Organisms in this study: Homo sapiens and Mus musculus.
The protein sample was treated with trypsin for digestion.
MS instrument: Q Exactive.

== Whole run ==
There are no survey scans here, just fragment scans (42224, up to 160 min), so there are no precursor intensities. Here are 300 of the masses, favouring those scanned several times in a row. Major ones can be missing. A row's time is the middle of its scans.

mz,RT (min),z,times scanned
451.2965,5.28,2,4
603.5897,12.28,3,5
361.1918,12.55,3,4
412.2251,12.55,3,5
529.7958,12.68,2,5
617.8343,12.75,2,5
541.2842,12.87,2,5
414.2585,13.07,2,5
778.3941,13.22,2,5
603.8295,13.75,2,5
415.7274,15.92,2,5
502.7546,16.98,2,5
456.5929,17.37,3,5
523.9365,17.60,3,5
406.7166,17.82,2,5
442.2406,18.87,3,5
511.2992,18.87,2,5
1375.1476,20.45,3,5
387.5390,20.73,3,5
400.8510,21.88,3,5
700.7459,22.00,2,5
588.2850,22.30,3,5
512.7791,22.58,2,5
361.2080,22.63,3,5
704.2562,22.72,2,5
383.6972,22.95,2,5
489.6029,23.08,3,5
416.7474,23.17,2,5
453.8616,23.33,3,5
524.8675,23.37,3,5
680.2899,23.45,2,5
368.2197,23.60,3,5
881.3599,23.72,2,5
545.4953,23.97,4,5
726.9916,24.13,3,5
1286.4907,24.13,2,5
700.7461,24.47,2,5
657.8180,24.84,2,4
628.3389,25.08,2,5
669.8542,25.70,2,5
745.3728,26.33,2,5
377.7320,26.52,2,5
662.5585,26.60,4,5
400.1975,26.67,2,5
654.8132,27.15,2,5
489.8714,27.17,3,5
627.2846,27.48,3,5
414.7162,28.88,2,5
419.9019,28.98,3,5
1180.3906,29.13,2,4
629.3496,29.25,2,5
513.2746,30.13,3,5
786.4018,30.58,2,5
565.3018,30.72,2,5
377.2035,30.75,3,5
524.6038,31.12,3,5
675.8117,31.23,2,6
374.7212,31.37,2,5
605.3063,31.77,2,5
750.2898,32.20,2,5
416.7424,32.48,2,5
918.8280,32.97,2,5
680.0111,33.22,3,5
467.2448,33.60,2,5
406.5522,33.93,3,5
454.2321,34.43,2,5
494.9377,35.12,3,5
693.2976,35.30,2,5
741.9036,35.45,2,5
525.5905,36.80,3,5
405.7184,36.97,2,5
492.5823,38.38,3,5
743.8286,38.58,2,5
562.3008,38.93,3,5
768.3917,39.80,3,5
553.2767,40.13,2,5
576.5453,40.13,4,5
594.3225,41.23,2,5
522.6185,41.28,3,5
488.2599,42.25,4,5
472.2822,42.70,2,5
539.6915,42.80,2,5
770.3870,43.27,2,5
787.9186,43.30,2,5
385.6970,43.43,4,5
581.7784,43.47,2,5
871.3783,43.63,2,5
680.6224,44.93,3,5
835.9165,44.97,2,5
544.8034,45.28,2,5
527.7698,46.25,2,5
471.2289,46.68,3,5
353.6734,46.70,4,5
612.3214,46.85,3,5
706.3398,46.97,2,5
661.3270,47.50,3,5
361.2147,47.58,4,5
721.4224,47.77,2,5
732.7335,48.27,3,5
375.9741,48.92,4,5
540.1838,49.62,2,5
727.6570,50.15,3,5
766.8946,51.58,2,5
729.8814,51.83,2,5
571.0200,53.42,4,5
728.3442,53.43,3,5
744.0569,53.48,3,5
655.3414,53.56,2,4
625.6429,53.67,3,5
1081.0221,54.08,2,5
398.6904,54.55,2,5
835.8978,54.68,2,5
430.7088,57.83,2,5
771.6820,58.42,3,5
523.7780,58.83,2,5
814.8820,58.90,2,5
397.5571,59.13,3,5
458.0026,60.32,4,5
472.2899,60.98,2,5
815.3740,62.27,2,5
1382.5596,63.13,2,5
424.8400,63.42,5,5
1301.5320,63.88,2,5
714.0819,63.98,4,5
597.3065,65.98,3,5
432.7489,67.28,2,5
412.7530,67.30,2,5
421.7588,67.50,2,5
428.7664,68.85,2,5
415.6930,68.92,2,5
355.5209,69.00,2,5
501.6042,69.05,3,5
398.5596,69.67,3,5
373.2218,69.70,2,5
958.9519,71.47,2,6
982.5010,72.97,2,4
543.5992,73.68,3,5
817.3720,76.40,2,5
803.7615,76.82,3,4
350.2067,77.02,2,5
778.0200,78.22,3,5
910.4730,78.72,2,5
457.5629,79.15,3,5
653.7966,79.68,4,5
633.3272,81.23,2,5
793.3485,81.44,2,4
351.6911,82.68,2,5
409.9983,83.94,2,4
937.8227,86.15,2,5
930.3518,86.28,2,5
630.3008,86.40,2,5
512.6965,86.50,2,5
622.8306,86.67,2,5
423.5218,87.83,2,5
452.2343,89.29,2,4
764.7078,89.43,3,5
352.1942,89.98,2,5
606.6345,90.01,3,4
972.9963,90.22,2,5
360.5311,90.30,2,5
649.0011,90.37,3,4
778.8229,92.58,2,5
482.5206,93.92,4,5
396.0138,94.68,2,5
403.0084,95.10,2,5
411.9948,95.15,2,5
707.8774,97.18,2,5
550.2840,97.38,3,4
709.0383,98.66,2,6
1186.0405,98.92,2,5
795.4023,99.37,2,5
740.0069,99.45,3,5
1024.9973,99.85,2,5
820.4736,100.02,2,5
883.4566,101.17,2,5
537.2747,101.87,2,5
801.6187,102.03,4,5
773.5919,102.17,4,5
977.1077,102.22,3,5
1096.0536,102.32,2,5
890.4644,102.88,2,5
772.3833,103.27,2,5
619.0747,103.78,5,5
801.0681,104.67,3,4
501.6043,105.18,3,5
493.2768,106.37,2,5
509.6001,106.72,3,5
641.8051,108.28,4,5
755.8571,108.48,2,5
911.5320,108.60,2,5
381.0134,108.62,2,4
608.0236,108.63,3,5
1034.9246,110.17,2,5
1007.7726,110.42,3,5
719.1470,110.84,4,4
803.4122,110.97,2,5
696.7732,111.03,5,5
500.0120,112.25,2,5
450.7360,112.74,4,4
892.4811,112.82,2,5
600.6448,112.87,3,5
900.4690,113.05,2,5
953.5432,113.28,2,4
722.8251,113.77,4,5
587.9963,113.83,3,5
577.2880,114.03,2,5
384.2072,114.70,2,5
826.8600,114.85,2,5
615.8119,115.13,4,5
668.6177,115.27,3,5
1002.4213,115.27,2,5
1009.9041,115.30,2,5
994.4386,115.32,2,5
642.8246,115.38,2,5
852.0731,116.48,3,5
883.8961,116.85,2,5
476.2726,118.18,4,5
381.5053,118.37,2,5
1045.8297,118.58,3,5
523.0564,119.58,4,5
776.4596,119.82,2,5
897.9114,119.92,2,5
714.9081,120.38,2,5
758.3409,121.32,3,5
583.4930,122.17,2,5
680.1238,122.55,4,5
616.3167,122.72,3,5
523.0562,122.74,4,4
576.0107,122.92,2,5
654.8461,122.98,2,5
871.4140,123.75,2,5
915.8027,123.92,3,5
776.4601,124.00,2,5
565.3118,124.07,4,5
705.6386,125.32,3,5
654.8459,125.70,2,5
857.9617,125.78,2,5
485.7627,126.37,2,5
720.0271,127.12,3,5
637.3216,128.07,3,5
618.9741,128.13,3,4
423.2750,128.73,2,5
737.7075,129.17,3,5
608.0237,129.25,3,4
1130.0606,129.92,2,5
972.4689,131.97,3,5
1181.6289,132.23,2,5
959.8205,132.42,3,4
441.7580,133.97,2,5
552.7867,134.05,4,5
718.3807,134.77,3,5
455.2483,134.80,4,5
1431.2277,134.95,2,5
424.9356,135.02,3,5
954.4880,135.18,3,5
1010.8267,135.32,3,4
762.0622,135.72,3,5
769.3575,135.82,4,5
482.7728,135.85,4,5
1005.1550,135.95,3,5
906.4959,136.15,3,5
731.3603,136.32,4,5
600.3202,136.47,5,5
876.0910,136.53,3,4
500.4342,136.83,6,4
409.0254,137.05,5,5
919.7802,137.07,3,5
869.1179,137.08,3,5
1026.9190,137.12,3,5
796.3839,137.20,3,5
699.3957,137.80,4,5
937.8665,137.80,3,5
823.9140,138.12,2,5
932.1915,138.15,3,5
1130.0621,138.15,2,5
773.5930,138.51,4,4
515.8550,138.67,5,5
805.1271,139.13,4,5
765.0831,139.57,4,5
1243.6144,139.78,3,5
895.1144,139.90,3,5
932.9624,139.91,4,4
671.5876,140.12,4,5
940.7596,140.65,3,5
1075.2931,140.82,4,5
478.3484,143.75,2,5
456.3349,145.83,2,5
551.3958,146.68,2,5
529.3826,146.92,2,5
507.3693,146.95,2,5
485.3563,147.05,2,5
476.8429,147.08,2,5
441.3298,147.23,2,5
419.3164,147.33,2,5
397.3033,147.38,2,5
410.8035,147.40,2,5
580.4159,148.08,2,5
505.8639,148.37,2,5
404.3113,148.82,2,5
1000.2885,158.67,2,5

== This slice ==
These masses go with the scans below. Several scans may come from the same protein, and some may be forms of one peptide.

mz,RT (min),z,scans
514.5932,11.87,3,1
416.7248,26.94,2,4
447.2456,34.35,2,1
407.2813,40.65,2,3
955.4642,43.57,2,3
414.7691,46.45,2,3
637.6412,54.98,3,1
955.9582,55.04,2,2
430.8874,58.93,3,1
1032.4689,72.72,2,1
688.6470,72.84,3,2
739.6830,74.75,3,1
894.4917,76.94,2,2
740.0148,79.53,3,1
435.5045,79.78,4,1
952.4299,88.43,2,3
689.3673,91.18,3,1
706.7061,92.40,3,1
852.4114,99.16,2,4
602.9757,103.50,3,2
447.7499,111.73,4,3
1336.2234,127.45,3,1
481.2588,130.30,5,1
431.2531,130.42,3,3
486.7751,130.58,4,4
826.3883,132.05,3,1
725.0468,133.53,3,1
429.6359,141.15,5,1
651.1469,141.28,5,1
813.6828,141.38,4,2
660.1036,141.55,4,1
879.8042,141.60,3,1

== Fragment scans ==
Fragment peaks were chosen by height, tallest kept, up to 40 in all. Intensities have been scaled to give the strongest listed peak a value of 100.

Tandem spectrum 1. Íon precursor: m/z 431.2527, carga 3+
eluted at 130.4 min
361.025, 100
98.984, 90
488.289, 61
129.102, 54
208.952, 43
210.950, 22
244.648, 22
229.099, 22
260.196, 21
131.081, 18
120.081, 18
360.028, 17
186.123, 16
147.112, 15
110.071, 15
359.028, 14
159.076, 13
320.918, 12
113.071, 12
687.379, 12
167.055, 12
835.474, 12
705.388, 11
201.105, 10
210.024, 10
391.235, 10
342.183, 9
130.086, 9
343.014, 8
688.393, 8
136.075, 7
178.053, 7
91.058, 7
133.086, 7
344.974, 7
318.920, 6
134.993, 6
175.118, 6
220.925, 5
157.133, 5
Fragment assignments: y(1) +K at 147.112, y(2) +L at 260.196, y(3) +M at 391.235, y(4) +P at 488.289, y(4)²⁺ at 244.648, y(7) +FTV at 835.474, b(2) +GT at 159.076, b(7) at 705.388, y(1)-H2O at 129.102, y(1)-NH3 at 130.086, b(7)-H2O at 687.379, a(2) at 131.081, internal PML at 342.183, imm(F) at 120.081
Suggested sequence: GTLGKFTVPMLK (almost certain, 99%)

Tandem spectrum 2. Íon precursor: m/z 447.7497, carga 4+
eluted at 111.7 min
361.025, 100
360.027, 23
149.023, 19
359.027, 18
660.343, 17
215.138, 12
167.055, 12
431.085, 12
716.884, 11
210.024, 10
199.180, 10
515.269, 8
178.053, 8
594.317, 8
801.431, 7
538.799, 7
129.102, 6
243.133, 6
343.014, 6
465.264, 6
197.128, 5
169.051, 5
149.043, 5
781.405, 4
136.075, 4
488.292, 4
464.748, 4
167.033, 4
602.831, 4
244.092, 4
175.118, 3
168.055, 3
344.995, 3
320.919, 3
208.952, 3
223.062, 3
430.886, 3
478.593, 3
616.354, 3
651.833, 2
Fragment assignments: y(1) +R at 175.118, y(4) +GQK at 488.292, y(5) +Q at 616.354, y(7) +GQ at 801.431, y(8)²⁺ +K at 465.264, y(9)²⁺ +F at 538.799, y(10)²⁺ +Q at 602.831, y(11)²⁺ +D at 660.343, y(12)²⁺ +L at 716.884, y(13)²⁺ +E at 781.405, y(10)-NH3²⁺ at 594.317, y(11)-NH3²⁺ at 651.833, a(2) at 199.180
Suggested sequence: ILELDQFKGQQGQKR (almost certain, 99%)

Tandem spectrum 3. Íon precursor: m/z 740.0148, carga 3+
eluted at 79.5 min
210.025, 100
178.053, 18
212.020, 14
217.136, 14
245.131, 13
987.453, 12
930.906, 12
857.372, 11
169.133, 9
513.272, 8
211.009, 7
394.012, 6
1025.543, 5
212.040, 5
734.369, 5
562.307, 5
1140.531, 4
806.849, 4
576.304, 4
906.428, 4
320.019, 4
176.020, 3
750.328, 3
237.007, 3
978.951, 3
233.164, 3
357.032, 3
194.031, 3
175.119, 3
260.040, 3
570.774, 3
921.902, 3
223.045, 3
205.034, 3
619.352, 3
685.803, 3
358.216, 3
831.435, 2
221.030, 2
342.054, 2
Fragment assignments: y(1) +R at 175.119, y(6) at 619.352, y(7) +D at 734.369, y(9) +GN[Deamidated] at 906.428, y(11) +PH at 1140.531, y(11)²⁺ at 570.774, y(15)²⁺ at 806.849, y(16)²⁺ +T at 857.372, y(17)²⁺ +F at 930.906, y(18)²⁺ +L at 987.453, b(2) +IM at 245.131, b(3) +L at 358.216, b(18)²⁺ at 978.951, y(17)-H2O²⁺ at 921.902, a(2) at 217.136
Suggested sequence: IMLFTNEDNPHGN[Deamidated]DSAKASR (highly likely, 95%)

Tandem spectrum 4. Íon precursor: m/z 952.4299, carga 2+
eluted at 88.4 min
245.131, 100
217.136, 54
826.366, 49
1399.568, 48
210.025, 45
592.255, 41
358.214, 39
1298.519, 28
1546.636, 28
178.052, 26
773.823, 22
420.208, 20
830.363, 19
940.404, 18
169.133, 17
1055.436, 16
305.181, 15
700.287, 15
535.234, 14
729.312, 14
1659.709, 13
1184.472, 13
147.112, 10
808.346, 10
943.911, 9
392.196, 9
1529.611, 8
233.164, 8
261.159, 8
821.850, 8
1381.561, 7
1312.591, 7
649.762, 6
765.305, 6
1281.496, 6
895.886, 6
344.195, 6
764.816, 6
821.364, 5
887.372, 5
Compared with scan 3, the neutral mass is about 314.18 Da lighter. The peaks in common include that scan's b(2) and b(3). Moved by the same mass, divided by the ion's charge: that scan's y(6) to 305.181 (y(3) here), y(9) to 592.255 (y(6) here), y(11) to 826.366 (y(8) here), y(15)²⁺ to 649.762 (y(12)²⁺ here), y(16)²⁺ to 700.287 (y(13)²⁺ here).
Fragment assignments: y(1) +K at 147.112, y(3) +SA at 305.181, y(4) +D at 420.208, y(5) +N[Deamidated] at 535.234, y(6) +G at 592.255, y(7) +H at 729.312, y(8) +P at 826.366, y(9) +N at 940.404, y(10) +D at 1055.436, y(11) +E at 1184.472, y(12) +N at 1298.519, y(12)²⁺ at 649.762, y(13) +T at 1399.568, y(13)²⁺ at 700.287, y(14) +F at 1546.636, y(14)²⁺ at 773.823, y(15) +L at 1659.709, y(15)²⁺ at 830.363, y(16)²⁺ +M at 895.886, b(2) +IM at 245.131, b(3) +L at 358.214, b(11) at 1312.591, y(12)-NH3 at 1281.496, y(13)-H2O at 1381.561, y(14)-NH3 at 1529.611, y(14)-H2O²⁺ at 764.816, y(14)-NH3²⁺ at 765.305, y(15)-H2O²⁺ at 821.364, y(15)-NH3²⁺ at 821.850, y(16)-NH3²⁺ at 887.372, a(2) at 217.136, precursor-NH3²⁺ at 943.911, internal LF-CO at 233.164, internal LF at 261.159, internal MLF at 392.196
Suggested sequence: IMLFTNEDNPHGN[Deamidated]DSAK (almost certain, 99%)

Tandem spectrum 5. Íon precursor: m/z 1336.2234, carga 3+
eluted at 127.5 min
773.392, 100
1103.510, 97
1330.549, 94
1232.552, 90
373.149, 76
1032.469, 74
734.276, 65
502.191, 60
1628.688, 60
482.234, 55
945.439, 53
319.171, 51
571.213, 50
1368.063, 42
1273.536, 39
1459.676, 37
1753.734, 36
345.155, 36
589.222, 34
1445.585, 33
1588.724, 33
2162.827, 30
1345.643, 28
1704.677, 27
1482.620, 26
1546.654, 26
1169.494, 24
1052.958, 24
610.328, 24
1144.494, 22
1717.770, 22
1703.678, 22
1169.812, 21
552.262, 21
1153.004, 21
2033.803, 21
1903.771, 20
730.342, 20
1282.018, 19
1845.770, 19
Fragment assignments: y(3) +SGR at 319.171, y(4) +Y at 482.234, y(5) +K at 610.328, y(6) +Y at 773.392, y(8) +GD at 945.439, y(9) +S at 1032.469, y(10) +A at 1103.510, y(10)²⁺ at 552.262, y(11) +E at 1232.552, y(12) +L at 1345.643, y(13) +N at 1459.676, y(13)²⁺ at 730.342, y(14) +E at 1588.724, y(15) +E at 1717.770, y(26)²⁺ at 1482.620, y(27)²⁺ +K at 1546.654, b(3) +[Acetyl]-SGW at 373.149, b(4) +E at 502.191, b(5) +S at 589.222, b(9) at 1144.494, b(10) +E at 1273.536, b(11) +G at 1330.549, b(12) +D at 1445.585, b(14) +EE at 1703.678, b(16) +AE at 1903.771, b(5)-H2O at 571.213, b(6)-H2O at 734.276, a(3) at 345.155, b(14) 13C at 1704.677
Suggested sequence: [Acetyl]-SGWESYYKTEGDEEAEEEQEENLEASGDYKYSGR (almost certain, 99%)

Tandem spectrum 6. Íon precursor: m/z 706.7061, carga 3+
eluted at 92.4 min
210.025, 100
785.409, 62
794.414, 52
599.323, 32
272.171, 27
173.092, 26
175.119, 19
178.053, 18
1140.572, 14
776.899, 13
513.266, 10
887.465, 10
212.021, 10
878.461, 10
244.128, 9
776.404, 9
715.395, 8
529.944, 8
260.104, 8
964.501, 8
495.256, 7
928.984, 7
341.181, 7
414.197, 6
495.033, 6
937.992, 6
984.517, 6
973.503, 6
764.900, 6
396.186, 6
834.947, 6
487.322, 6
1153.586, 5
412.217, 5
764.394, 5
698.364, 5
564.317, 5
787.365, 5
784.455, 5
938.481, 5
Fragment assignments: y(1) +R at 175.119, y(3) +RR at 487.322, y(9)²⁺ at 564.317, y(13)²⁺ at 794.414, y(15)²⁺ +SV at 887.465, y(16)²⁺ +T at 937.992, y(17)²⁺ +A at 973.503, b(2) +TA at 173.092, b(3) +A at 244.128, y(6)-H2O at 784.455, y(13)-H2O²⁺ at 785.409, y(14)-H2O²⁺ at 834.947, y(15)-H2O²⁺ at 878.461, y(16)-H2O²⁺ at 928.984, y(17)-H2O²⁺ at 964.501, b(5)-H2O at 414.197, b(6)-H2O at 513.266
Suggested sequence: TAATSVPAYEPLDSLDRRR (highly likely, 90%)

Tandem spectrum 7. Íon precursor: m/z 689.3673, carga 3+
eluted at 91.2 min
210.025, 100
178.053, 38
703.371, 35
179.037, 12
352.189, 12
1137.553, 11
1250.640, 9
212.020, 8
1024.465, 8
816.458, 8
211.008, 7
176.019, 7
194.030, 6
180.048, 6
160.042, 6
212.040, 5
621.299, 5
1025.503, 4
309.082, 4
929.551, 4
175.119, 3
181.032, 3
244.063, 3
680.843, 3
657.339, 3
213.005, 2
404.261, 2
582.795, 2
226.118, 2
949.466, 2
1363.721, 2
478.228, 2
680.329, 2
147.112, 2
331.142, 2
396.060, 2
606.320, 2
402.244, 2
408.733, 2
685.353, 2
Fragment assignments: y(1) +R at 175.119, y(3) +TK at 404.261, y(5) +SD at 606.320, y(6) +P at 703.371, y(6)²⁺ at 352.189, y(7) +L at 816.458, y(7)²⁺ at 408.733, b(5) at 621.299, b(10) at 1024.465, b(11) +L at 1137.553, b(12) +L at 1250.640, b(13) +L at 1363.721
Suggested sequence: TRTFN[Deamidated]TSTGGLLLPSDTKR (highly likely, 85%)

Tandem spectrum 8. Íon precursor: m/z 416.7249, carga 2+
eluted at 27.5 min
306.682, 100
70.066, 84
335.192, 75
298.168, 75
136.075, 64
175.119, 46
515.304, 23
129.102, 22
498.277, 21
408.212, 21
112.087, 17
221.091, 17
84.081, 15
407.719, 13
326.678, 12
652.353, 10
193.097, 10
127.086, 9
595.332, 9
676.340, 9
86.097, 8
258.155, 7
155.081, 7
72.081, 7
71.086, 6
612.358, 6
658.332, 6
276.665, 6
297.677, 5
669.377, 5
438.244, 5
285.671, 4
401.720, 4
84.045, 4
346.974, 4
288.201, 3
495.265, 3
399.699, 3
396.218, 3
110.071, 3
Fragment assignments: y(1) +R at 175.119, y(4) +PSR at 515.304, y(4)²⁺ at 258.155, y(5) +P at 612.358, y(5)²⁺ at 306.682, y(6) +G at 669.377, y(6)²⁺ at 335.192, b(2) +YG at 221.091, b(6) at 658.332, y(4)-NH3 at 498.277, y(5)-NH3 at 595.332, y(5)-H2O²⁺ at 297.677, y(5)-NH3²⁺ at 298.168, y(6)-NH3 at 652.353, y(6)-NH3²⁺ at 326.678, a(2) at 193.097, precursor-H2O²⁺ at 407.719, precursor-NH3²⁺ at 408.212, internal GP-CO at 127.086, internal GP at 155.081, internal PPSR at 438.244, imm(P) at 70.066, imm(R-NH3) at 112.087, imm(Y) at 136.075
Suggested sequence: YGPPSRR (highly likely, 85%)

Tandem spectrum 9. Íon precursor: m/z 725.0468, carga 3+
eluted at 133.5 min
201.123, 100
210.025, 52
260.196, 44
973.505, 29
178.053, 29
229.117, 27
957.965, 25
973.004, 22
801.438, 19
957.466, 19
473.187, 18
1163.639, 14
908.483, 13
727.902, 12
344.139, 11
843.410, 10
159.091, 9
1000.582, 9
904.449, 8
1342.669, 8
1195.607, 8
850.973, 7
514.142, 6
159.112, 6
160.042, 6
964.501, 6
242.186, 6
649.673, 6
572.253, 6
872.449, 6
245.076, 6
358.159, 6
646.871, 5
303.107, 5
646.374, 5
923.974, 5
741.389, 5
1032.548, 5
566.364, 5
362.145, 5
Fragment assignments: y(2) +LK at 260.196, y(9) at 1000.582, y(10) +Y at 1163.639, y(11)²⁺ +K at 646.374, y(12)²⁺ +Y at 727.902, y(13)²⁺ +F at 801.438, y(14)²⁺ +V at 850.973, y(15)²⁺ +D at 908.483, y(16)²⁺ +E at 973.004, b(2) +DI at 229.117, b(3) +E at 358.159, b(4) +D at 473.187, b(5) +V at 572.253, b(14)²⁺ at 843.410, b(16)²⁺ +ID at 957.466, y(2)-H2O at 242.186, a(2) at 201.123, internal ED at 245.076, y(11)²⁺ 13C at 646.871, b(16)²⁺ 13C at 957.965, y(16)²⁺ 13C at 973.505
Suggested sequence: DIEDVFYKYGAIRDIDLK (almost certain, 99%)

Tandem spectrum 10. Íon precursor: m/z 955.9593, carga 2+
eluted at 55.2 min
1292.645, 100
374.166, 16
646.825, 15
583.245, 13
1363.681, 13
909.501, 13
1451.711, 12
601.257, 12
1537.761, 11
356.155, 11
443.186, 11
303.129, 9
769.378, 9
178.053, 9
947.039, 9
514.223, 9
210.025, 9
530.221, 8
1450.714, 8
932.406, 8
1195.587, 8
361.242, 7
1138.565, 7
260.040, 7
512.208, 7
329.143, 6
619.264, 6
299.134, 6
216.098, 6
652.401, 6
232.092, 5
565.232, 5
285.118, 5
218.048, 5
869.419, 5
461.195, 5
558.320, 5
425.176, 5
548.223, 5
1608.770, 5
Fragment assignments: y(3) +TLK at 361.242, y(5) +YK at 652.401, y(8) +GAE at 909.501, y(11) +GGD at 1138.565, y(12) +G at 1195.587, y(13) +P at 1292.645, y(13)²⁺ at 646.825, y(14) +A at 1363.681, y(15) +S at 1450.714, y(16) +S at 1537.761, y(16)²⁺ at 769.378, y(17) +A at 1608.770, b(3) +SSG at 232.092, b(4) +A at 303.129, b(5) +A at 374.166, b(6) +S at 461.195, b(7) +S at 548.223, b(8) +A at 619.264, b(4)-H2O at 285.118, b(5)-H2O at 356.155, b(6)-H2O at 443.186, b(7)-H2O at 530.221, b(8)-H2O at 601.257, internal SGA at 216.098, y(15) 13C at 1451.711
Suggested sequence: SSGAASSAPGGGDGAEYKTLK (almost certain, 99%)

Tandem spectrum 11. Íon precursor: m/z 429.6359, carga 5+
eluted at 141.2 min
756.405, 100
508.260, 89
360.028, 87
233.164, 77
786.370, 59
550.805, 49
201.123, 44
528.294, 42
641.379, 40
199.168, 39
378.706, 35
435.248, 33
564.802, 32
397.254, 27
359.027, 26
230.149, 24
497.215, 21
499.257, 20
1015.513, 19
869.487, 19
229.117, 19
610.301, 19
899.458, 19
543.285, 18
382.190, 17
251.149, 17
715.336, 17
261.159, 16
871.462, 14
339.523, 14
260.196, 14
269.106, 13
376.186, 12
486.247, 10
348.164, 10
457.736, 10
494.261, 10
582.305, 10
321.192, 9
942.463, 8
Fragment assignments: y(2) +LK at 260.196, y(3) +H at 397.254, y(4) +M at 528.294, y(5) +L at 641.379, y(5)²⁺ at 321.192, y(6) +D at 756.405, y(6)²⁺ at 378.706, y(7) +L at 869.487, y(7)²⁺ at 435.248, y(8)³⁺ +F at 339.523, b(2) +TK at 230.149, b(10) at 1015.513, b(10)²⁺ at 508.260, b(11)²⁺ +I at 564.802, b(10)-H2O²⁺ at 499.257, internal DL-CO at 201.123, internal DL at 229.117, internal IF-CO at 233.164, internal HL at 251.149, internal IF at 261.159, internal MH at 269.106, internal FLD at 376.186, internal LMH at 382.190, internal DLMH at 497.215
Suggested sequence: TKAGDLRDTGIFLDLMHLK (almost certain, 99%)

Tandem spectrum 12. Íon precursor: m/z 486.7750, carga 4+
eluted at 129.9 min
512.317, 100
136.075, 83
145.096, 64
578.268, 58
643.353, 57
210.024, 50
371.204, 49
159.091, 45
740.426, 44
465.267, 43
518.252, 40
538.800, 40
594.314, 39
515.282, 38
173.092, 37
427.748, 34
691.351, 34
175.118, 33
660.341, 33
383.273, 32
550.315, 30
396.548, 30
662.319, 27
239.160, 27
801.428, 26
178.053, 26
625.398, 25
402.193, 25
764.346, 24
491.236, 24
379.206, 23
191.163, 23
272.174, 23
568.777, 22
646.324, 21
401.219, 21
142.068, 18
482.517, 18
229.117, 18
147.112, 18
Relative to scan 2, the neutral mass is about 156.10 Da heavier. Recurring here: scan 2's y(1), y(7), y(8)²⁺, y(9)²⁺ and y(11)²⁺.
Fragment assignments: y(1) +R at 175.118, y(7) at 801.428, y(7)²⁺ at 401.219, y(8)²⁺ +K at 465.267, y(9)²⁺ +F at 538.800, y(11)²⁺ +DQ at 660.341, b(3) +RIL at 383.273, b(4) +E at 512.317, b(5) +L at 625.398, b(6) +D at 740.426, y(10)-NH3²⁺ at 594.314, precursor-NH3⁴⁺ at 482.517
Suggested sequence: RILELDQFKGQQGQKR (almost certain, 99%)

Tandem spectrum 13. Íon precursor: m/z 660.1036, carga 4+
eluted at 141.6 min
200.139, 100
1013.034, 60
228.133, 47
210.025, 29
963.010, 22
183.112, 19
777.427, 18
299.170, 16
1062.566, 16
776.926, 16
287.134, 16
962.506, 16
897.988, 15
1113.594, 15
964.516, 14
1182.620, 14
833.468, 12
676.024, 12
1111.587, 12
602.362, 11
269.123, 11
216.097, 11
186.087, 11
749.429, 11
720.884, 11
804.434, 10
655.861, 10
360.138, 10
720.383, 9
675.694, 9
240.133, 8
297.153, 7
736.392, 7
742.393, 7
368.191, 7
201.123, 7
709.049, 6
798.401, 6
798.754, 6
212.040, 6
Fragment assignments: y(5) at 602.362, y(6) +F at 749.429, y(8) +SQ at 964.516, y(9) +F at 1111.587, y(10) +A at 1182.620, y(11)²⁺ +K at 655.861, y(12)²⁺ +E at 720.383, y(13)²⁺ +L at 776.926, y(14)²⁺ +I at 833.468, y(15)²⁺ +E at 897.988, y(16)²⁺ +E at 962.506, y(17)²⁺ +T at 1013.034, y(17)³⁺ at 675.694, y(18)²⁺ +V at 1062.566, y(19)³⁺ +T at 742.393, b(2) +NL at 228.133, b(3) +A at 299.170, y(2)-NH3 at 287.134, a(2) at 200.139, internal TV-H2O at 183.112, internal AN at 186.087, internal TV at 201.123, internal NT at 216.097, internal TEE at 360.138, y(17)³⁺ 13C at 676.024, y(12)²⁺ 13C at 720.884, y(13)²⁺ 13C at 777.427, y(16)²⁺ 13C at 963.010
Suggested sequence: NLANTVTEEILEKAFSQFGKLER (almost certain, 99%)

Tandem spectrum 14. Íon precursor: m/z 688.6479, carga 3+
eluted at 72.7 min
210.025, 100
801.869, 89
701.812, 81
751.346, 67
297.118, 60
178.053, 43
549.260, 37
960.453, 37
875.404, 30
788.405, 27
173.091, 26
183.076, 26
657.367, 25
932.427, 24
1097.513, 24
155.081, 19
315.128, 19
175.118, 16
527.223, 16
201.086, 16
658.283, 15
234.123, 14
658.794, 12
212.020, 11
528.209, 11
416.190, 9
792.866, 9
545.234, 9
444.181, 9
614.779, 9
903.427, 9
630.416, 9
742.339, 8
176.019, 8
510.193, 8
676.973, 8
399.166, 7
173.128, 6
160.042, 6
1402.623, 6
Fragment assignments: y(1) +R at 175.118, y(5) at 657.367, y(6) +M at 788.405, y(7) +D at 903.427, y(8) +G at 960.453, y(9) +H at 1097.513, y(9)²⁺ at 549.260, y(10)²⁺ +M at 614.779, y(12) +SS at 1402.623, y(12)²⁺ at 701.812, y(13)²⁺ +V at 751.346, y(14)²⁺ +T at 801.869, y(15)²⁺ +F at 875.404, y(16)²⁺ +N at 932.427, b(2) +EA at 201.086, b(3) +N at 315.128, y(13)-H2O²⁺ at 742.339, y(14)-H2O²⁺ at 792.866, b(2)-H2O at 183.076, b(3)-H2O at 297.118, b(5)-H2O at 545.234, a(2) at 173.091
Suggested sequence: EANFTVSSMHGDMPQKER (almost certain, 99%)

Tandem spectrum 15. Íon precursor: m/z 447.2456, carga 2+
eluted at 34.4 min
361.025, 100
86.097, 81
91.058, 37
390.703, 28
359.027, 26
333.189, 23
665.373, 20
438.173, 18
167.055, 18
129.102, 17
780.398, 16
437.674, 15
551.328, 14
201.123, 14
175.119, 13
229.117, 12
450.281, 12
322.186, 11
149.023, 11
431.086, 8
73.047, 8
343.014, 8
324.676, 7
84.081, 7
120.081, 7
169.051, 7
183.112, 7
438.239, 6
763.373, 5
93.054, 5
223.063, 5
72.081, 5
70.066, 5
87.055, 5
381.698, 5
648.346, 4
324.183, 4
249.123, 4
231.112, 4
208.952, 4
Fragment assignments: y(1) +R at 175.119, y(2) +F at 322.186, y(3) +K at 450.281, y(4) +T at 551.328, y(5) +N at 665.373, y(5)²⁺ at 333.189, y(6) +D at 780.398, y(6)²⁺ at 390.703, b(2) +LD at 229.117, y(5)-NH3 at 648.346, y(5)-H2O²⁺ at 324.183, y(5)-NH3²⁺ at 324.676, y(6)-NH3 at 763.373, y(6)-H2O²⁺ at 381.698, a(2) at 201.123, precursor-H2O²⁺ at 438.239, imm(K-NH3) at 84.081, imm(L/I) at 86.097, imm(N) at 87.055, imm(F) at 120.081
Suggested sequence: LDNTKFR (almost certain, 99%)

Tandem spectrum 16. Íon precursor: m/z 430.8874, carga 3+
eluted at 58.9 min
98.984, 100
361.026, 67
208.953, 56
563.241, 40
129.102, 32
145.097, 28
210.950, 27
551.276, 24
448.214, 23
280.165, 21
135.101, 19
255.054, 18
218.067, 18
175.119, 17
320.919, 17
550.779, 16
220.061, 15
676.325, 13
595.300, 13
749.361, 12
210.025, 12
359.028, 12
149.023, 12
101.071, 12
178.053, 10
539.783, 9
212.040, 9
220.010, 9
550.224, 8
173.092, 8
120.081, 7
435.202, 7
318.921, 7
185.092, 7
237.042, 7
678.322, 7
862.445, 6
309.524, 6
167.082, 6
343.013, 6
Fragment assignments: y(1) +R at 175.119, y(3) +ME at 435.202, y(4) +D at 550.224, y(5) +K at 678.322, y(6) +A at 749.361, y(7) +I at 862.445, y(10)²⁺ +AQQ at 595.300, b(2) +TA at 173.092, y(9)-H2O²⁺ at 550.779, y(9)-NH3²⁺ at 551.276, a(2) at 145.097, imm(Q) at 101.071
Suggested sequence: TAQQIAKDMER (almost certain, 99%)

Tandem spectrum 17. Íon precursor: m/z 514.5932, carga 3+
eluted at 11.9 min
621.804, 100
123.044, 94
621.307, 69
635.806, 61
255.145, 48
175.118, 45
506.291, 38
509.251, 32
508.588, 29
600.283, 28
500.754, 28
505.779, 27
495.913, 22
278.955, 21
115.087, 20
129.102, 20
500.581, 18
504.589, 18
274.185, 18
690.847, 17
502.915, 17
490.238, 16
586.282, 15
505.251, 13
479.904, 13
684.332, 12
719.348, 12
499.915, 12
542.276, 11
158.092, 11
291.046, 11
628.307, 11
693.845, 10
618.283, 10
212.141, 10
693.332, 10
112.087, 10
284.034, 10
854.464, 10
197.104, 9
Fragment assignments: y(1) +R at 175.118, y(8) at 628.307, y(14)²⁺ at 542.276, y(16)²⁺ +GT at 621.307, b(16)²⁺ at 600.283, b(17)²⁺ +A at 635.806, b(18)²⁺ +P at 684.332, y(1)-NH3 at 158.092, y(2)-NH3 at 255.145, y(13)-NH3²⁺ at 505.251, y(17)-NH3²⁺ at 690.847, y(18)-NH3²⁺ at 719.348, precursor-H2O³⁺ at 508.588, imm(R-NH3) at 112.087, y(16)²⁺ 13C at 621.804
Suggested sequence: SGRGTGR[Methyl]GGGGGGGGGAPR (less likely, 35%)

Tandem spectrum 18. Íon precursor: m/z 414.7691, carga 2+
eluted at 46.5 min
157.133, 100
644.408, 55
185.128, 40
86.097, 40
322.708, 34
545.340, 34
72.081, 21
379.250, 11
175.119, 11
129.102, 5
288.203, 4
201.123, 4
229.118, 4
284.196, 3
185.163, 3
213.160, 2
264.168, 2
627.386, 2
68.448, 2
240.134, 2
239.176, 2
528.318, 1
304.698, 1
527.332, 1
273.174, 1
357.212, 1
Fragment assignments: y(1) +R at 175.119, y(2) +L at 288.203, y(4) +EK at 545.340, y(4)²⁺ at 273.174, y(5) +V at 644.408, y(5)²⁺ at 322.708, y(6)²⁺ +I at 379.250, b(2) +AI at 185.128, b(3) +V at 284.196, y(4)-H2O at 527.332, y(4)-NH3 at 528.318, y(4)-H2O²⁺ at 264.168, y(5)-NH3 at 627.386, a(2) at 157.133, internal IV-CO at 185.163, internal VE-CO at 201.123, internal IV at 213.160, internal VE at 229.118, internal VEK at 357.212, imm(V) at 72.081, imm(L/I) at 86.097
Suggested sequence: AIVEKLR (highly likely, 95%)

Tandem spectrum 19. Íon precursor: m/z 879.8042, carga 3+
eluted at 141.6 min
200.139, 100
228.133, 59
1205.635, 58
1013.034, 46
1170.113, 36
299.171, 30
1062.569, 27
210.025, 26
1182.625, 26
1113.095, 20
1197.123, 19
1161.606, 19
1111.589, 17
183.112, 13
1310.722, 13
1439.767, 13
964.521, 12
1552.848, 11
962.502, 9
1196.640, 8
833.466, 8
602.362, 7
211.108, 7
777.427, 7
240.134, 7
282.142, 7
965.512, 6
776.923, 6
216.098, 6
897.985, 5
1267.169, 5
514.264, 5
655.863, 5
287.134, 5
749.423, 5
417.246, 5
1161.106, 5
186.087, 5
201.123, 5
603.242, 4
Same neutral mass as scan 13, in a different charge state and at about the same time. Recurring here: scan 13's y(10), y(11)²⁺, y(13)²⁺, y(14)²⁺, y(15)²⁺, y(16)²⁺, y(17)²⁺ and y(18)²⁺.
Fragment assignments: y(3) +LER at 417.246, y(5) +GK at 602.362, y(6) +F at 749.423, y(8) +SQ at 964.521, y(9) +F at 1111.589, y(10) +A at 1182.625, y(11) +K at 1310.722, y(11)²⁺ at 655.863, y(12) +E at 1439.767, y(13) +L at 1552.848, y(13)²⁺ at 776.923, y(14)²⁺ +I at 833.466, y(15)²⁺ +E at 897.985, y(16)²⁺ +E at 962.502, y(17)²⁺ +T at 1013.034, y(18)²⁺ +V at 1062.569, y(19)²⁺ +T at 1113.095, y(20)²⁺ +N at 1170.113, y(21)²⁺ +A at 1205.635, b(2) +NL at 228.133, b(3) +A at 299.171, b(5) +NT at 514.264, y(2)-NH3 at 287.134, y(20)-H2O²⁺ at 1161.106, y(20)-NH3²⁺ at 1161.606, y(21)-H2O²⁺ at 1196.640, y(21)-NH3²⁺ at 1197.123, b(2)-NH3 at 211.108, b(3)-NH3 at 282.142, a(2) at 200.139, internal TV-H2O at 183.112, internal AN at 186.087, internal TV at 201.123, internal NT at 216.098, y(13)²⁺ 13C at 777.427
Suggested sequence: NLANTVTEEILEKAFSQFGKLER (almost certain, 99%)

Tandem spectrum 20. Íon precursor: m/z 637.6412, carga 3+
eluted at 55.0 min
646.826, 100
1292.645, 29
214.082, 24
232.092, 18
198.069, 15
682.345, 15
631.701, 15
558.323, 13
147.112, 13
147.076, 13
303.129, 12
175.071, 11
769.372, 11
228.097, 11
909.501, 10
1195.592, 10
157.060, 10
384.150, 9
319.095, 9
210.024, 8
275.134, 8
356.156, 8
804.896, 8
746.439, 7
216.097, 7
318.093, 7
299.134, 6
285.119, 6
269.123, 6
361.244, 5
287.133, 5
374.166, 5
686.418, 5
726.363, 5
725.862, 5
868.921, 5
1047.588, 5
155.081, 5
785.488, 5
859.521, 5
The same neutral mass as scan 10, in a different charge state and at about the same time. The peaks in common include scan 10's b(4), b(5), y(3), y(8), y(12), y(13), y(13)²⁺ and y(16)²⁺.
Fragment assignments: y(1) +K at 147.112, y(3) +TL at 361.244, y(8) at 909.501, y(12) at 1195.592, y(13) +P at 1292.645, y(13)²⁺ at 646.826, y(14)²⁺ +A at 682.345, y(15)²⁺ +S at 725.862, y(16)²⁺ +S at 769.372, y(17)²⁺ +A at 804.896, y(19)²⁺ +GA at 868.921, b(2) +SS at 175.071, b(3) +G at 232.092, b(4) +A at 303.129, b(5) +A at 374.166, b(2)-H2O at 157.060, b(3)-H2O at 214.082, b(4)-H2O at 285.119, b(5)-H2O at 356.156, a(2) at 147.076, a(4) at 275.134, internal PG at 155.081, internal SGA at 216.097, internal PGGG at 269.123, internal SGAA at 287.133, internal PGGGD at 384.150, y(15)²⁺ 13C at 726.363
Suggested sequence: SSGAASSAPGGGDGAEYKTLK (almost certain, 99%)

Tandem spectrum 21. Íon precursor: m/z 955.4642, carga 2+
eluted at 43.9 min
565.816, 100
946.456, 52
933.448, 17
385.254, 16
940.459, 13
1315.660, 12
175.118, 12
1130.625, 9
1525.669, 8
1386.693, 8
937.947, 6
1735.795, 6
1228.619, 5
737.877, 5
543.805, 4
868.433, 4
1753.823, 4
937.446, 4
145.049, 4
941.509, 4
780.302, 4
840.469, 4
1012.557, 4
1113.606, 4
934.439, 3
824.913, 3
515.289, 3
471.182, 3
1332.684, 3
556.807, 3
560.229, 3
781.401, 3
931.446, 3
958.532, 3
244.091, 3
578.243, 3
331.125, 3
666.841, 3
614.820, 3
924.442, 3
Fragment assignments: y(1) +R at 175.118, y(3) +PL at 385.254, y(8) at 958.532, y(9)²⁺ +A at 515.289, y(10) +T at 1130.625, y(10)²⁺ at 565.816, y(12) +SD at 1332.684, y(12)²⁺ at 666.841, y(14)²⁺ +AA at 737.877, y(15)²⁺ +S at 781.401, y(16)²⁺ +S at 824.913, y(17)²⁺ +S at 868.433, b(7) at 578.243, b(9) +SD at 780.302, b(16) at 1525.669, b(18) +PL at 1735.795, y(7)-NH3 at 840.469, y(8)-NH3 at 941.509, y(9)-NH3 at 1012.557, y(10)-NH3 at 1113.606, y(10)-H2O²⁺ at 556.807, y(11)-NH3 at 1228.619, y(11)-NH3²⁺ at 614.820, y(12)-NH3 at 1315.660, y(13)-NH3 at 1386.693, b(3)-H2O at 244.091, b(4)-H2O at 331.125, b(7)-H2O at 560.229, precursor-H2O²⁺ at 946.456
Suggested sequence: SSSSSAASDTATSTQRPLR (almost certain, 99%)

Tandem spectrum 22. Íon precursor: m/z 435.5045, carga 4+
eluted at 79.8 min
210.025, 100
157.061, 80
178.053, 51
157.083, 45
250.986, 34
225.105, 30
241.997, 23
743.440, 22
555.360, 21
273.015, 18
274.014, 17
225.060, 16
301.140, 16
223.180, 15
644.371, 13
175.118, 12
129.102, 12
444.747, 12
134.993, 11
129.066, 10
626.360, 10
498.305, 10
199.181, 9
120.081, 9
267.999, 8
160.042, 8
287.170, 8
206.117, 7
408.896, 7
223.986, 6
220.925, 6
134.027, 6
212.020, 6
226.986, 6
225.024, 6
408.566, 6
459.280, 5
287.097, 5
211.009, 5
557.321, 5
Fragment assignments: y(1) +R at 175.118, y(7)²⁺ at 444.747, y(9)²⁺ +PK at 557.321, b(4) at 498.305, b(5) +Q at 626.360
Suggested sequence: LRLDQPKLDEVTRR (highly likely, 90%)

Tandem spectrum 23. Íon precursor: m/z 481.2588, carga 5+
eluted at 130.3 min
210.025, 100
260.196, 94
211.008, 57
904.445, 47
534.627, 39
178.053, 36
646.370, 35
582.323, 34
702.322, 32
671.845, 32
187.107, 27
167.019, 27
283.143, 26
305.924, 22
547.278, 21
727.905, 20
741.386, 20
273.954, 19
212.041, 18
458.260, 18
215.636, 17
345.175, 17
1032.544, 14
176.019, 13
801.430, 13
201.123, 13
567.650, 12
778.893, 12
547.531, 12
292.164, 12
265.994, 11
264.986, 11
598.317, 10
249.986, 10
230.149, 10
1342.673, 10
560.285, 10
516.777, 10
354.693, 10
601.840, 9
Compared with scan 9, this peptide measures about 229.14 Da heavier. Recurring here: scan 9's y(2), y(11)²⁺, y(12)²⁺ and y(13)²⁺. Moved by the same mass: that scan's b(2) to 458.260 (b(4) here), b(4) to 702.322 (b(6) here).
Fragment assignments: y(2) +LK at 260.196, y(10)²⁺ at 582.323, y(11)²⁺ +K at 646.370, y(12)²⁺ +Y at 727.905, y(13)²⁺ +F at 801.430, y(13)³⁺ at 534.627, y(14)³⁺ +V at 567.650, b(2) +TK at 230.149, b(3) +D at 345.175, b(4) +I at 458.260, b(6) +ED at 702.322
Suggested sequence: TKDIEDVFYKYGAIRDIDLK (highly likely, 90%)

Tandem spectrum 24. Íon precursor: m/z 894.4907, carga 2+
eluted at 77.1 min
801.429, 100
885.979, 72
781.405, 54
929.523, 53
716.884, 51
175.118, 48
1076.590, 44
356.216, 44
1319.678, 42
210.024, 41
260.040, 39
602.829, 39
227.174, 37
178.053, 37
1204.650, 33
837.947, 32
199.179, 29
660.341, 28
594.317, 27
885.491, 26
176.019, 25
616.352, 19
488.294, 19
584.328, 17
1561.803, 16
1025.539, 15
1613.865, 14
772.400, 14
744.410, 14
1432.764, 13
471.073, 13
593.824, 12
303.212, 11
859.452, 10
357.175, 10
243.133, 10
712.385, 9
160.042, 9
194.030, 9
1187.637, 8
Same neutral mass as scan 2, at another charge, but 35 min earlier. Recurring here: scan 2's y(1), y(4), y(5), y(7), y(10)²⁺, y(11)²⁺, y(12)²⁺ and y(13)²⁺.
Fragment assignments: y(1) +R at 175.118, y(2) +K at 303.212, y(4) +GQ at 488.294, y(5) +Q at 616.352, y(6) +Q at 744.410, y(7) +G at 801.429, y(8) +K at 929.523, y(9) +F at 1076.590, y(10) +Q at 1204.650, y(10)²⁺ at 602.829, y(11) +D at 1319.678, y(11)²⁺ at 660.341, y(12) +L at 1432.764, y(12)²⁺ at 716.884, y(13) +E at 1561.803, y(13)²⁺ at 781.405, y(14)²⁺ +L at 837.947, b(2) +IL at 227.174, b(3) +E at 356.216, b(5) +LD at 584.328, b(6) +Q at 712.385, b(7) +F at 859.452, b(14) at 1613.865, y(10)-NH3²⁺ at 594.317, y(13)-H2O²⁺ at 772.400, a(2) at 199.179, precursor-H2O²⁺ at 885.491, precursor-NH3²⁺ at 885.979, internal LE at 243.133, internal LDQ at 357.175
Suggested sequence: ILELDQFKGQQGQKR (almost certain, 99%)

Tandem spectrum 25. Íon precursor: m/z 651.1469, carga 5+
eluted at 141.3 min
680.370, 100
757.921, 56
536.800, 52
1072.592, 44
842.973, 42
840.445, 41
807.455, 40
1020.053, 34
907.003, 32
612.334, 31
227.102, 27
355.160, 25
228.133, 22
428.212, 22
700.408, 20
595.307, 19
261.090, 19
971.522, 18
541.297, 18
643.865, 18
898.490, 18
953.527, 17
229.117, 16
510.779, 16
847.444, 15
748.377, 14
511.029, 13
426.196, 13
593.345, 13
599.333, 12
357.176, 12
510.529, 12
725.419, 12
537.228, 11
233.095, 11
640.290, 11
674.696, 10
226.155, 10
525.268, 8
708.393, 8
Fragment assignments: y(6) at 748.377, y(7) +V at 847.444, y(9) +PK at 1072.592, y(9)²⁺ at 536.800, y(10)²⁺ +L at 593.345, y(11)²⁺ +T at 643.865, y(12)²⁺ +L at 700.408, y(13)²⁺ +D at 757.921, y(14)²⁺ +V at 807.455, y(15)²⁺ +A at 842.973, y(16)²⁺ +Q at 907.003, y(17)²⁺ +E at 971.522, y(18)²⁺ +P at 1020.053, y(18)³⁺ at 680.370, b(2) +NL at 228.133, b(3) +E at 357.176, b(4) +A at 428.212, b(5) +L at 541.297, b(6) +A at 612.334, b(7) +L at 725.419, b(8) +D at 840.445, b(9) +L at 953.527, y(16)-NH3²⁺ at 898.490, b(6)-NH3 at 595.307, b(7)-NH3 at 708.393, internal PK at 226.155, internal EP at 227.102, internal LD at 229.117, internal ME-CO at 233.095, internal ME at 261.090, internal PEQ at 355.160, internal PEQA at 426.196, internal PEQAV at 525.268, internal PEQAVD at 640.290
Suggested sequence: NLEALALDLMEPEQAVDLTLPKVEAMNKR (almost certain, 99%)

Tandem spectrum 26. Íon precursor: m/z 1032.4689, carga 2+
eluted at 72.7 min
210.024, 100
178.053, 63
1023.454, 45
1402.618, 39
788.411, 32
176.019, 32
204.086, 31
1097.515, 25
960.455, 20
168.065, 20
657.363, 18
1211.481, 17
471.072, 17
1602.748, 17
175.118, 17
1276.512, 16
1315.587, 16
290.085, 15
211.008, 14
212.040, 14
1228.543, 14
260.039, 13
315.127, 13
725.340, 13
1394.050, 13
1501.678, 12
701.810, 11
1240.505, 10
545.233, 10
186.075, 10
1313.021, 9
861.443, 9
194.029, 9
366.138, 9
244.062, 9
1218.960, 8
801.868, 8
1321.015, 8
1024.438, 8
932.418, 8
Same neutral mass as scan 14, in a different charge state and at about the same time. Recurring here: scan 14's y(5), y(6), y(8), y(9), y(12), y(12)²⁺, y(14)²⁺ and y(16)²⁺.
Fragment assignments: y(1) +R at 175.118, y(5) at 657.363, y(6) +M at 788.411, y(8) +GD at 960.455, y(9) +H at 1097.515, y(10) +M at 1228.543, y(11) +S at 1315.587, y(12) +S at 1402.618, y(12)²⁺ at 701.810, y(13) +V at 1501.678, y(14) +T at 1602.748, y(14)²⁺ at 801.868, y(16)²⁺ +NF at 932.418, b(3) +EAN at 315.127, b(12) at 1276.512, b(5)-H2O at 545.233, precursor-H2O²⁺ at 1023.454
Suggested sequence: EANFTVSSMHGDMPQKER (almost certain, 99%)

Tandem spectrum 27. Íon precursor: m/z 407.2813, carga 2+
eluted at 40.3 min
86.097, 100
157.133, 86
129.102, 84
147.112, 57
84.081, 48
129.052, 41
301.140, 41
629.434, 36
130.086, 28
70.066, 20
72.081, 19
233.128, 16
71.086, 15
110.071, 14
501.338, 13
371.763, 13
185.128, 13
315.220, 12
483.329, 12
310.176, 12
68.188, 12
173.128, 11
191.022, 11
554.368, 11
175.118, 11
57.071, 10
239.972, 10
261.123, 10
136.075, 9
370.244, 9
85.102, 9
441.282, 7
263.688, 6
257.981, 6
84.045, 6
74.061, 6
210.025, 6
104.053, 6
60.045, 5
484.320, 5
Fragment assignments: y(1) +K at 147.112, y(4) +QII at 501.338, y(5) +K at 629.434, y(5)²⁺ at 315.220, y(6)²⁺ +I at 371.763, b(2) +AI at 185.128, b(4) +KQ at 441.282, b(5) +I at 554.368, y(1)-H2O at 129.102, y(1)-NH3 at 130.086, y(4)-H2O at 483.329, a(2) at 157.133, internal IKQ at 370.244, imm(Q-NH3) at 84.045, imm(K-NH3) at 84.081, imm(L/I) at 86.097
Suggested sequence: AIKQIIK (almost certain, 98%)

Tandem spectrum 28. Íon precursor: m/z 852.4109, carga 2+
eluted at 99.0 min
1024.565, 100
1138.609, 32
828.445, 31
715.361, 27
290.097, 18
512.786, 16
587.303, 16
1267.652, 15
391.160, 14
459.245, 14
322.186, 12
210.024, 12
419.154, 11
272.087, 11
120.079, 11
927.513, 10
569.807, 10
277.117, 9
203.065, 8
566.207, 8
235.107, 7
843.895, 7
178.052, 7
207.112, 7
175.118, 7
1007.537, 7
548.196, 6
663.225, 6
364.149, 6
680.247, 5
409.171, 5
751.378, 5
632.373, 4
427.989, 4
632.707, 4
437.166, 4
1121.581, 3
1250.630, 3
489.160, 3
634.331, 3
Fragment assignments: y(1) +R at 175.118, y(2) +F at 322.186, y(3) +H at 459.245, y(4) +Q at 587.303, y(5) +Q at 715.361, y(6) +L at 828.445, y(7) +V at 927.513, y(8) +P at 1024.565, y(8)²⁺ at 512.786, y(9) +N at 1138.609, y(9)²⁺ at 569.807, y(10) +E at 1267.652, y(10)²⁺ at 634.331, y(12)²⁺ +SF at 751.378, b(2) +SD at 203.065, b(3) +S at 290.097, b(4) +F at 437.166, b(5) +E at 566.207, b(6) +N at 680.247, y(8)-NH3 at 1007.537, y(9)-NH3 at 1121.581, y(10)-NH3 at 1250.630, b(3)-H2O at 272.087, b(4)-H2O at 419.154, b(5)-H2O at 548.196, b(6)-NH3 at 663.225, a(4) at 409.171, precursor-NH3²⁺ at 843.895, internal SF-CO at 207.112, internal SF at 235.107, internal FE at 277.117, internal SFE at 364.149, internal FEN at 391.160, imm(F) at 120.079
Suggested sequence: SDSFENPVLQQHFR (almost certain, 99%)

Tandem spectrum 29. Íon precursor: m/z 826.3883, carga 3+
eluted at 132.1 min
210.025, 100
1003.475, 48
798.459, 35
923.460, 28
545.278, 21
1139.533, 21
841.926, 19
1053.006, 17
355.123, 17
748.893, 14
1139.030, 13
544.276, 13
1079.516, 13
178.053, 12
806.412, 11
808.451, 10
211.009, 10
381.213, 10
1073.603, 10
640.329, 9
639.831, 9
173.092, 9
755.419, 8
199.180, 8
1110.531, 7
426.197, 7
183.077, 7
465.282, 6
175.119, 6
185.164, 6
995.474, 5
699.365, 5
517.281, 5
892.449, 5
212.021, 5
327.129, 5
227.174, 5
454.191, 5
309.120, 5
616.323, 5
Fragment assignments: y(1) +R at 175.119, y(12)²⁺ at 699.365, y(13)²⁺ +V at 748.893, y(14)²⁺ +D at 806.412, y(15)²⁺ +A at 841.926, y(16)²⁺ +Y at 923.460, y(17)²⁺ +C[Carbamidomethyl] at 1003.475, y(18)²⁺ +V at 1053.006, y(19)²⁺ +D at 1110.531, y(20)²⁺ +G at 1139.030, b(2)-H2O at 183.077, b(4)-H2O at 355.123, b(5)-H2O at 454.191, a(2) at 173.092, y(20)²⁺ 13C at 1139.533
Suggested sequence: EAGDVC[Carbamidomethyl]YADVYRDGTGVVEFVR (highly likely, 90%)

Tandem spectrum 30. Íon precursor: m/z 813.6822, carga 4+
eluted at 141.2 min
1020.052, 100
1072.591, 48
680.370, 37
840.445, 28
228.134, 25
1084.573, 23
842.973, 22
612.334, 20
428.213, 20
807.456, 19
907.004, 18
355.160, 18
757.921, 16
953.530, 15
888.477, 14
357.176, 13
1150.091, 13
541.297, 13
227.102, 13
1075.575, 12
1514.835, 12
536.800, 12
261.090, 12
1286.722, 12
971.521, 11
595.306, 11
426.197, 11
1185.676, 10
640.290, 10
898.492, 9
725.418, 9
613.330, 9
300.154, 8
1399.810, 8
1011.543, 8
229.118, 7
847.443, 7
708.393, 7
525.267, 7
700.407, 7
Same neutral mass as scan 25, at another charge and at about the same time. Recurring here: scan 25's y(12)²⁺, y(13)²⁺, y(14)²⁺, y(15)²⁺, y(16)²⁺, y(17)²⁺, y(18)²⁺ and y(18)³⁺.
Fragment assignments: y(7) at 847.443, y(9) +PK at 1072.591, y(9)²⁺ at 536.800, y(10) +L at 1185.676, y(11) +T at 1286.722, y(12) +L at 1399.810, y(12)²⁺ at 700.407, y(13) +D at 1514.835, y(13)²⁺ at 757.921, y(14)²⁺ +V at 807.456, y(15)²⁺ +A at 842.973, y(16)²⁺ +Q at 907.004, y(17)²⁺ +E at 971.521, y(18)²⁺ +P at 1020.052, y(18)³⁺ at 680.370, y(20)²⁺ +ME at 1150.091, b(2) +NL at 228.134, b(3) +E at 357.176, b(4) +A at 428.213, b(5) +L at 541.297, b(6) +A at 612.334, b(7) +L at 725.418, b(8) +D at 840.445, b(9) +L at 953.530, b(10) +M at 1084.573, y(16)-NH3²⁺ at 898.492, y(18)-NH3²⁺ at 1011.543, y(19)-H2O²⁺ at 1075.575, b(6)-NH3 at 595.306, b(7)-NH3 at 708.393, internal EP at 227.102, internal LD at 229.118, internal ME at 261.090, internal ALD at 300.154, internal PEQ at 355.160, internal PEQA at 426.197, internal PEQAV at 525.267, internal PEQAVD at 640.290
Suggested sequence: NLEALALDLMEPEQAVDLTLPKVEAMNKR (almost certain, 99%)

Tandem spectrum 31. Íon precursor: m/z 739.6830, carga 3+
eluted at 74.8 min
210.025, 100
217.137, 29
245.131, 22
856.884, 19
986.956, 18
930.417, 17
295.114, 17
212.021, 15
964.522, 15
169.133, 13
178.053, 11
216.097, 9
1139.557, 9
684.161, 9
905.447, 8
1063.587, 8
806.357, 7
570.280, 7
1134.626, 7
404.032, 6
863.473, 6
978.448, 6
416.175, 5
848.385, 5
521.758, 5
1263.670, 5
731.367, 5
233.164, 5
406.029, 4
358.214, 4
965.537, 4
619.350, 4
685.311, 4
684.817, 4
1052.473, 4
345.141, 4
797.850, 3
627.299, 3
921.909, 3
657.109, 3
Against scan 3, the neutral mass is about 1.00 Da lighter. The peaks in common include that scan's b(2), b(3) and y(6). Shifted by that mass, divided by the ion's charge: scan 3's b(18)²⁺ to 978.448, y(9) to 905.447, y(11) to 1139.557, y(11)²⁺ to 570.280, y(15)²⁺ to 806.357.
Fragment assignments: y(6) at 619.350, y(9) +GND at 905.447, y(10)²⁺ +H at 521.758, y(11) +P at 1139.557, y(11)²⁺ at 570.280, y(12)²⁺ +N at 627.299, y(13)²⁺ +D at 684.817, y(15)²⁺ +NE at 806.357, y(16)²⁺ +T at 856.884, y(17)²⁺ +F at 930.417, y(18)²⁺ +L at 986.956, y(19)²⁺ +M at 1052.473, b(2) +IM at 245.131, b(3) +L at 358.214, b(12)²⁺ at 685.311, b(18)²⁺ at 978.448, y(15)-NH3²⁺ at 797.850, y(17)-NH3²⁺ at 921.909, a(2) at 217.137, internal TN at 216.097, internal TNE at 345.141
Suggested sequence: IMLFTNEDNPHGNDSAKASR (almost certain, 99%)

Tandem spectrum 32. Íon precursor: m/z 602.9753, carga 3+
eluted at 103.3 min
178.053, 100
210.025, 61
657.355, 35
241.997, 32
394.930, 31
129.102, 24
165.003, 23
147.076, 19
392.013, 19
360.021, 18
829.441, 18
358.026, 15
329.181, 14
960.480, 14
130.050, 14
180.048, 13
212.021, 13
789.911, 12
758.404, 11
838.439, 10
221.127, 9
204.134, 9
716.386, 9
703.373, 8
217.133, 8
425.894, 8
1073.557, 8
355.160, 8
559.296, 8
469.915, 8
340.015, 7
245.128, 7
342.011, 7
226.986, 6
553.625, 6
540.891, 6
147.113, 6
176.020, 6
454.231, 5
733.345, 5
Fragment assignments: y(1) +K at 147.113, y(2) +G at 204.134, y(6) at 657.355, y(6)²⁺ at 329.181, y(7) +T at 758.404, y(8) +A at 829.441, y(9) +M at 960.480, y(10) +I at 1073.557, y(14)²⁺ at 789.911, y(15)²⁺ +P at 838.439, y(15)³⁺ at 559.296, y(1)-H2O at 129.102, internal PEQ at 355.160, internal PEQV at 454.231
Suggested sequence: MPFTEKIMATPEQVGK (almost certain, 99%)

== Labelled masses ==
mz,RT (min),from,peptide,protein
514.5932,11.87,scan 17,SGRGTGR[Methyl]GGGGGGGGGAPR (only a guess),"SRSF1, if the peptide is right"
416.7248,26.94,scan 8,YGPPSRR,SRSF1
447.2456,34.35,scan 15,LDNTKFR,SRSF1
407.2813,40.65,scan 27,AIKQIIK,EIF4A3 (or a close relative)
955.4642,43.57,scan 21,SSSSSAASDTATSTQRPLR,RBM15
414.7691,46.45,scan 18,AIVEKLR,XRCC6 (or a close relative)
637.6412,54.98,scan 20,SSGAASSAPGGGDGAEYKTLK,RBM15
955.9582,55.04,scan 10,SSGAASSAPGGGDGAEYKTLK,RBM15
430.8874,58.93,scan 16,TAQQIAKDMER,RBM10 (or a close relative)
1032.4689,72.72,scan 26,EANFTVSSMHGDMPQKER,EIF4A3
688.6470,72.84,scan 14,EANFTVSSMHGDMPQKER,EIF4A3
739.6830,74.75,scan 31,IMLFTNEDNPHGNDSAKASR,XRCC6
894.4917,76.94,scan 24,ILELDQFKGQQGQKR,XRCC6
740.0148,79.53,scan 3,IMLFTNEDNPHGN[Deamidated]DSAKASR,XRCC6
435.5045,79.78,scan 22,LRLDQPKLDEVTRR,RBM15 (or a close relative)
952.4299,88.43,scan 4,IMLFTNEDNPHGN[Deamidated]DSAK,XRCC6
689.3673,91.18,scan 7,TRTFN[Deamidated]TSTGGLLLPSDTKR,XRCC6
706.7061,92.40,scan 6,TAATSVPAYEPLDSLDRRR,RBM15
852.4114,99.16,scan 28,SDSFENPVLQQHFR,XRCC6
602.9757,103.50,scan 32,MPFTEKIMATPEQVGK,XRCC6
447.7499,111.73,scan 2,ILELDQFKGQQGQKR,XRCC6
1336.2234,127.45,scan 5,[Acetyl]-SGWESYYKTEGDEEAEEEQEENLEASGDYKYSGR,XRCC6
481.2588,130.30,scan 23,TKDIEDVFYKYGAIRDIDLK,SRSF1
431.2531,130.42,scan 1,GTLGKFTVPMLK,XRCC6
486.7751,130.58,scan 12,RILELDQFKGQQGQKR,XRCC6
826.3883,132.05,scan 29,EAGDVC[Carbamidomethyl]YADVYRDGTGVVEFVR,SRSF1
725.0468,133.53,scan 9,DIEDVFYKYGAIRDIDLK,SRSF1
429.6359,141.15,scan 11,TKAGDLRDTGIFLDLMHLK,XRCC6
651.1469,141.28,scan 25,NLEALALDLMEPEQAVDLTLPKVEAMNKR,XRCC6
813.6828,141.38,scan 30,NLEALALDLMEPEQAVDLTLPKVEAMNKR,XRCC6
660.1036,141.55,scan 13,NLANTVTEEILEKAFSQFGKLER,SYNCRIP
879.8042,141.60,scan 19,NLANTVTEEILEKAFSQFGKLER,SYNCRIP

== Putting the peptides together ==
- Scans 1, 2, 3, 4, 5, 7, 11, 12, 18, 24, 25, 28, 30, 31 and 32: 12 peptides of X-ray repair cross-complementing protein 6 (XRCC6, P12956). These scans cover residues 2-35, 115-130, 166-185, 188-206, 300-318, 446-461, 464-470, 475-517 and 571-582 of its 609 residues. 1 of the peptides could also come from a close relative.
- Scans 6, 10, 20, 21 and 22: 4 peptides of RNA-binding protein 15 (RBM15, Q96T37). These scans cover residues 153-173, 600-618, 835-848 and 871-889 of its 977 residues. 1 of the peptides could also come from a close relative.
- Scans 8, 9, 15, 23 and 29: 5 peptides of Serine/arginine-rich splicing factor 1 (SRSF1, Q07955). These scans cover residues 29-48, 112-118, 143-164 and 175-181 of its 248 residues. Scan 17 may belong here too.
- Scans 14, 26 and 27: 2 peptides of Eukaryotic initiation factor 4A-III (EIF4A3, P38919). These scans cover residues 68-74 and 299-316 of its 411 residues. 1 of the peptides could also come from a close relative.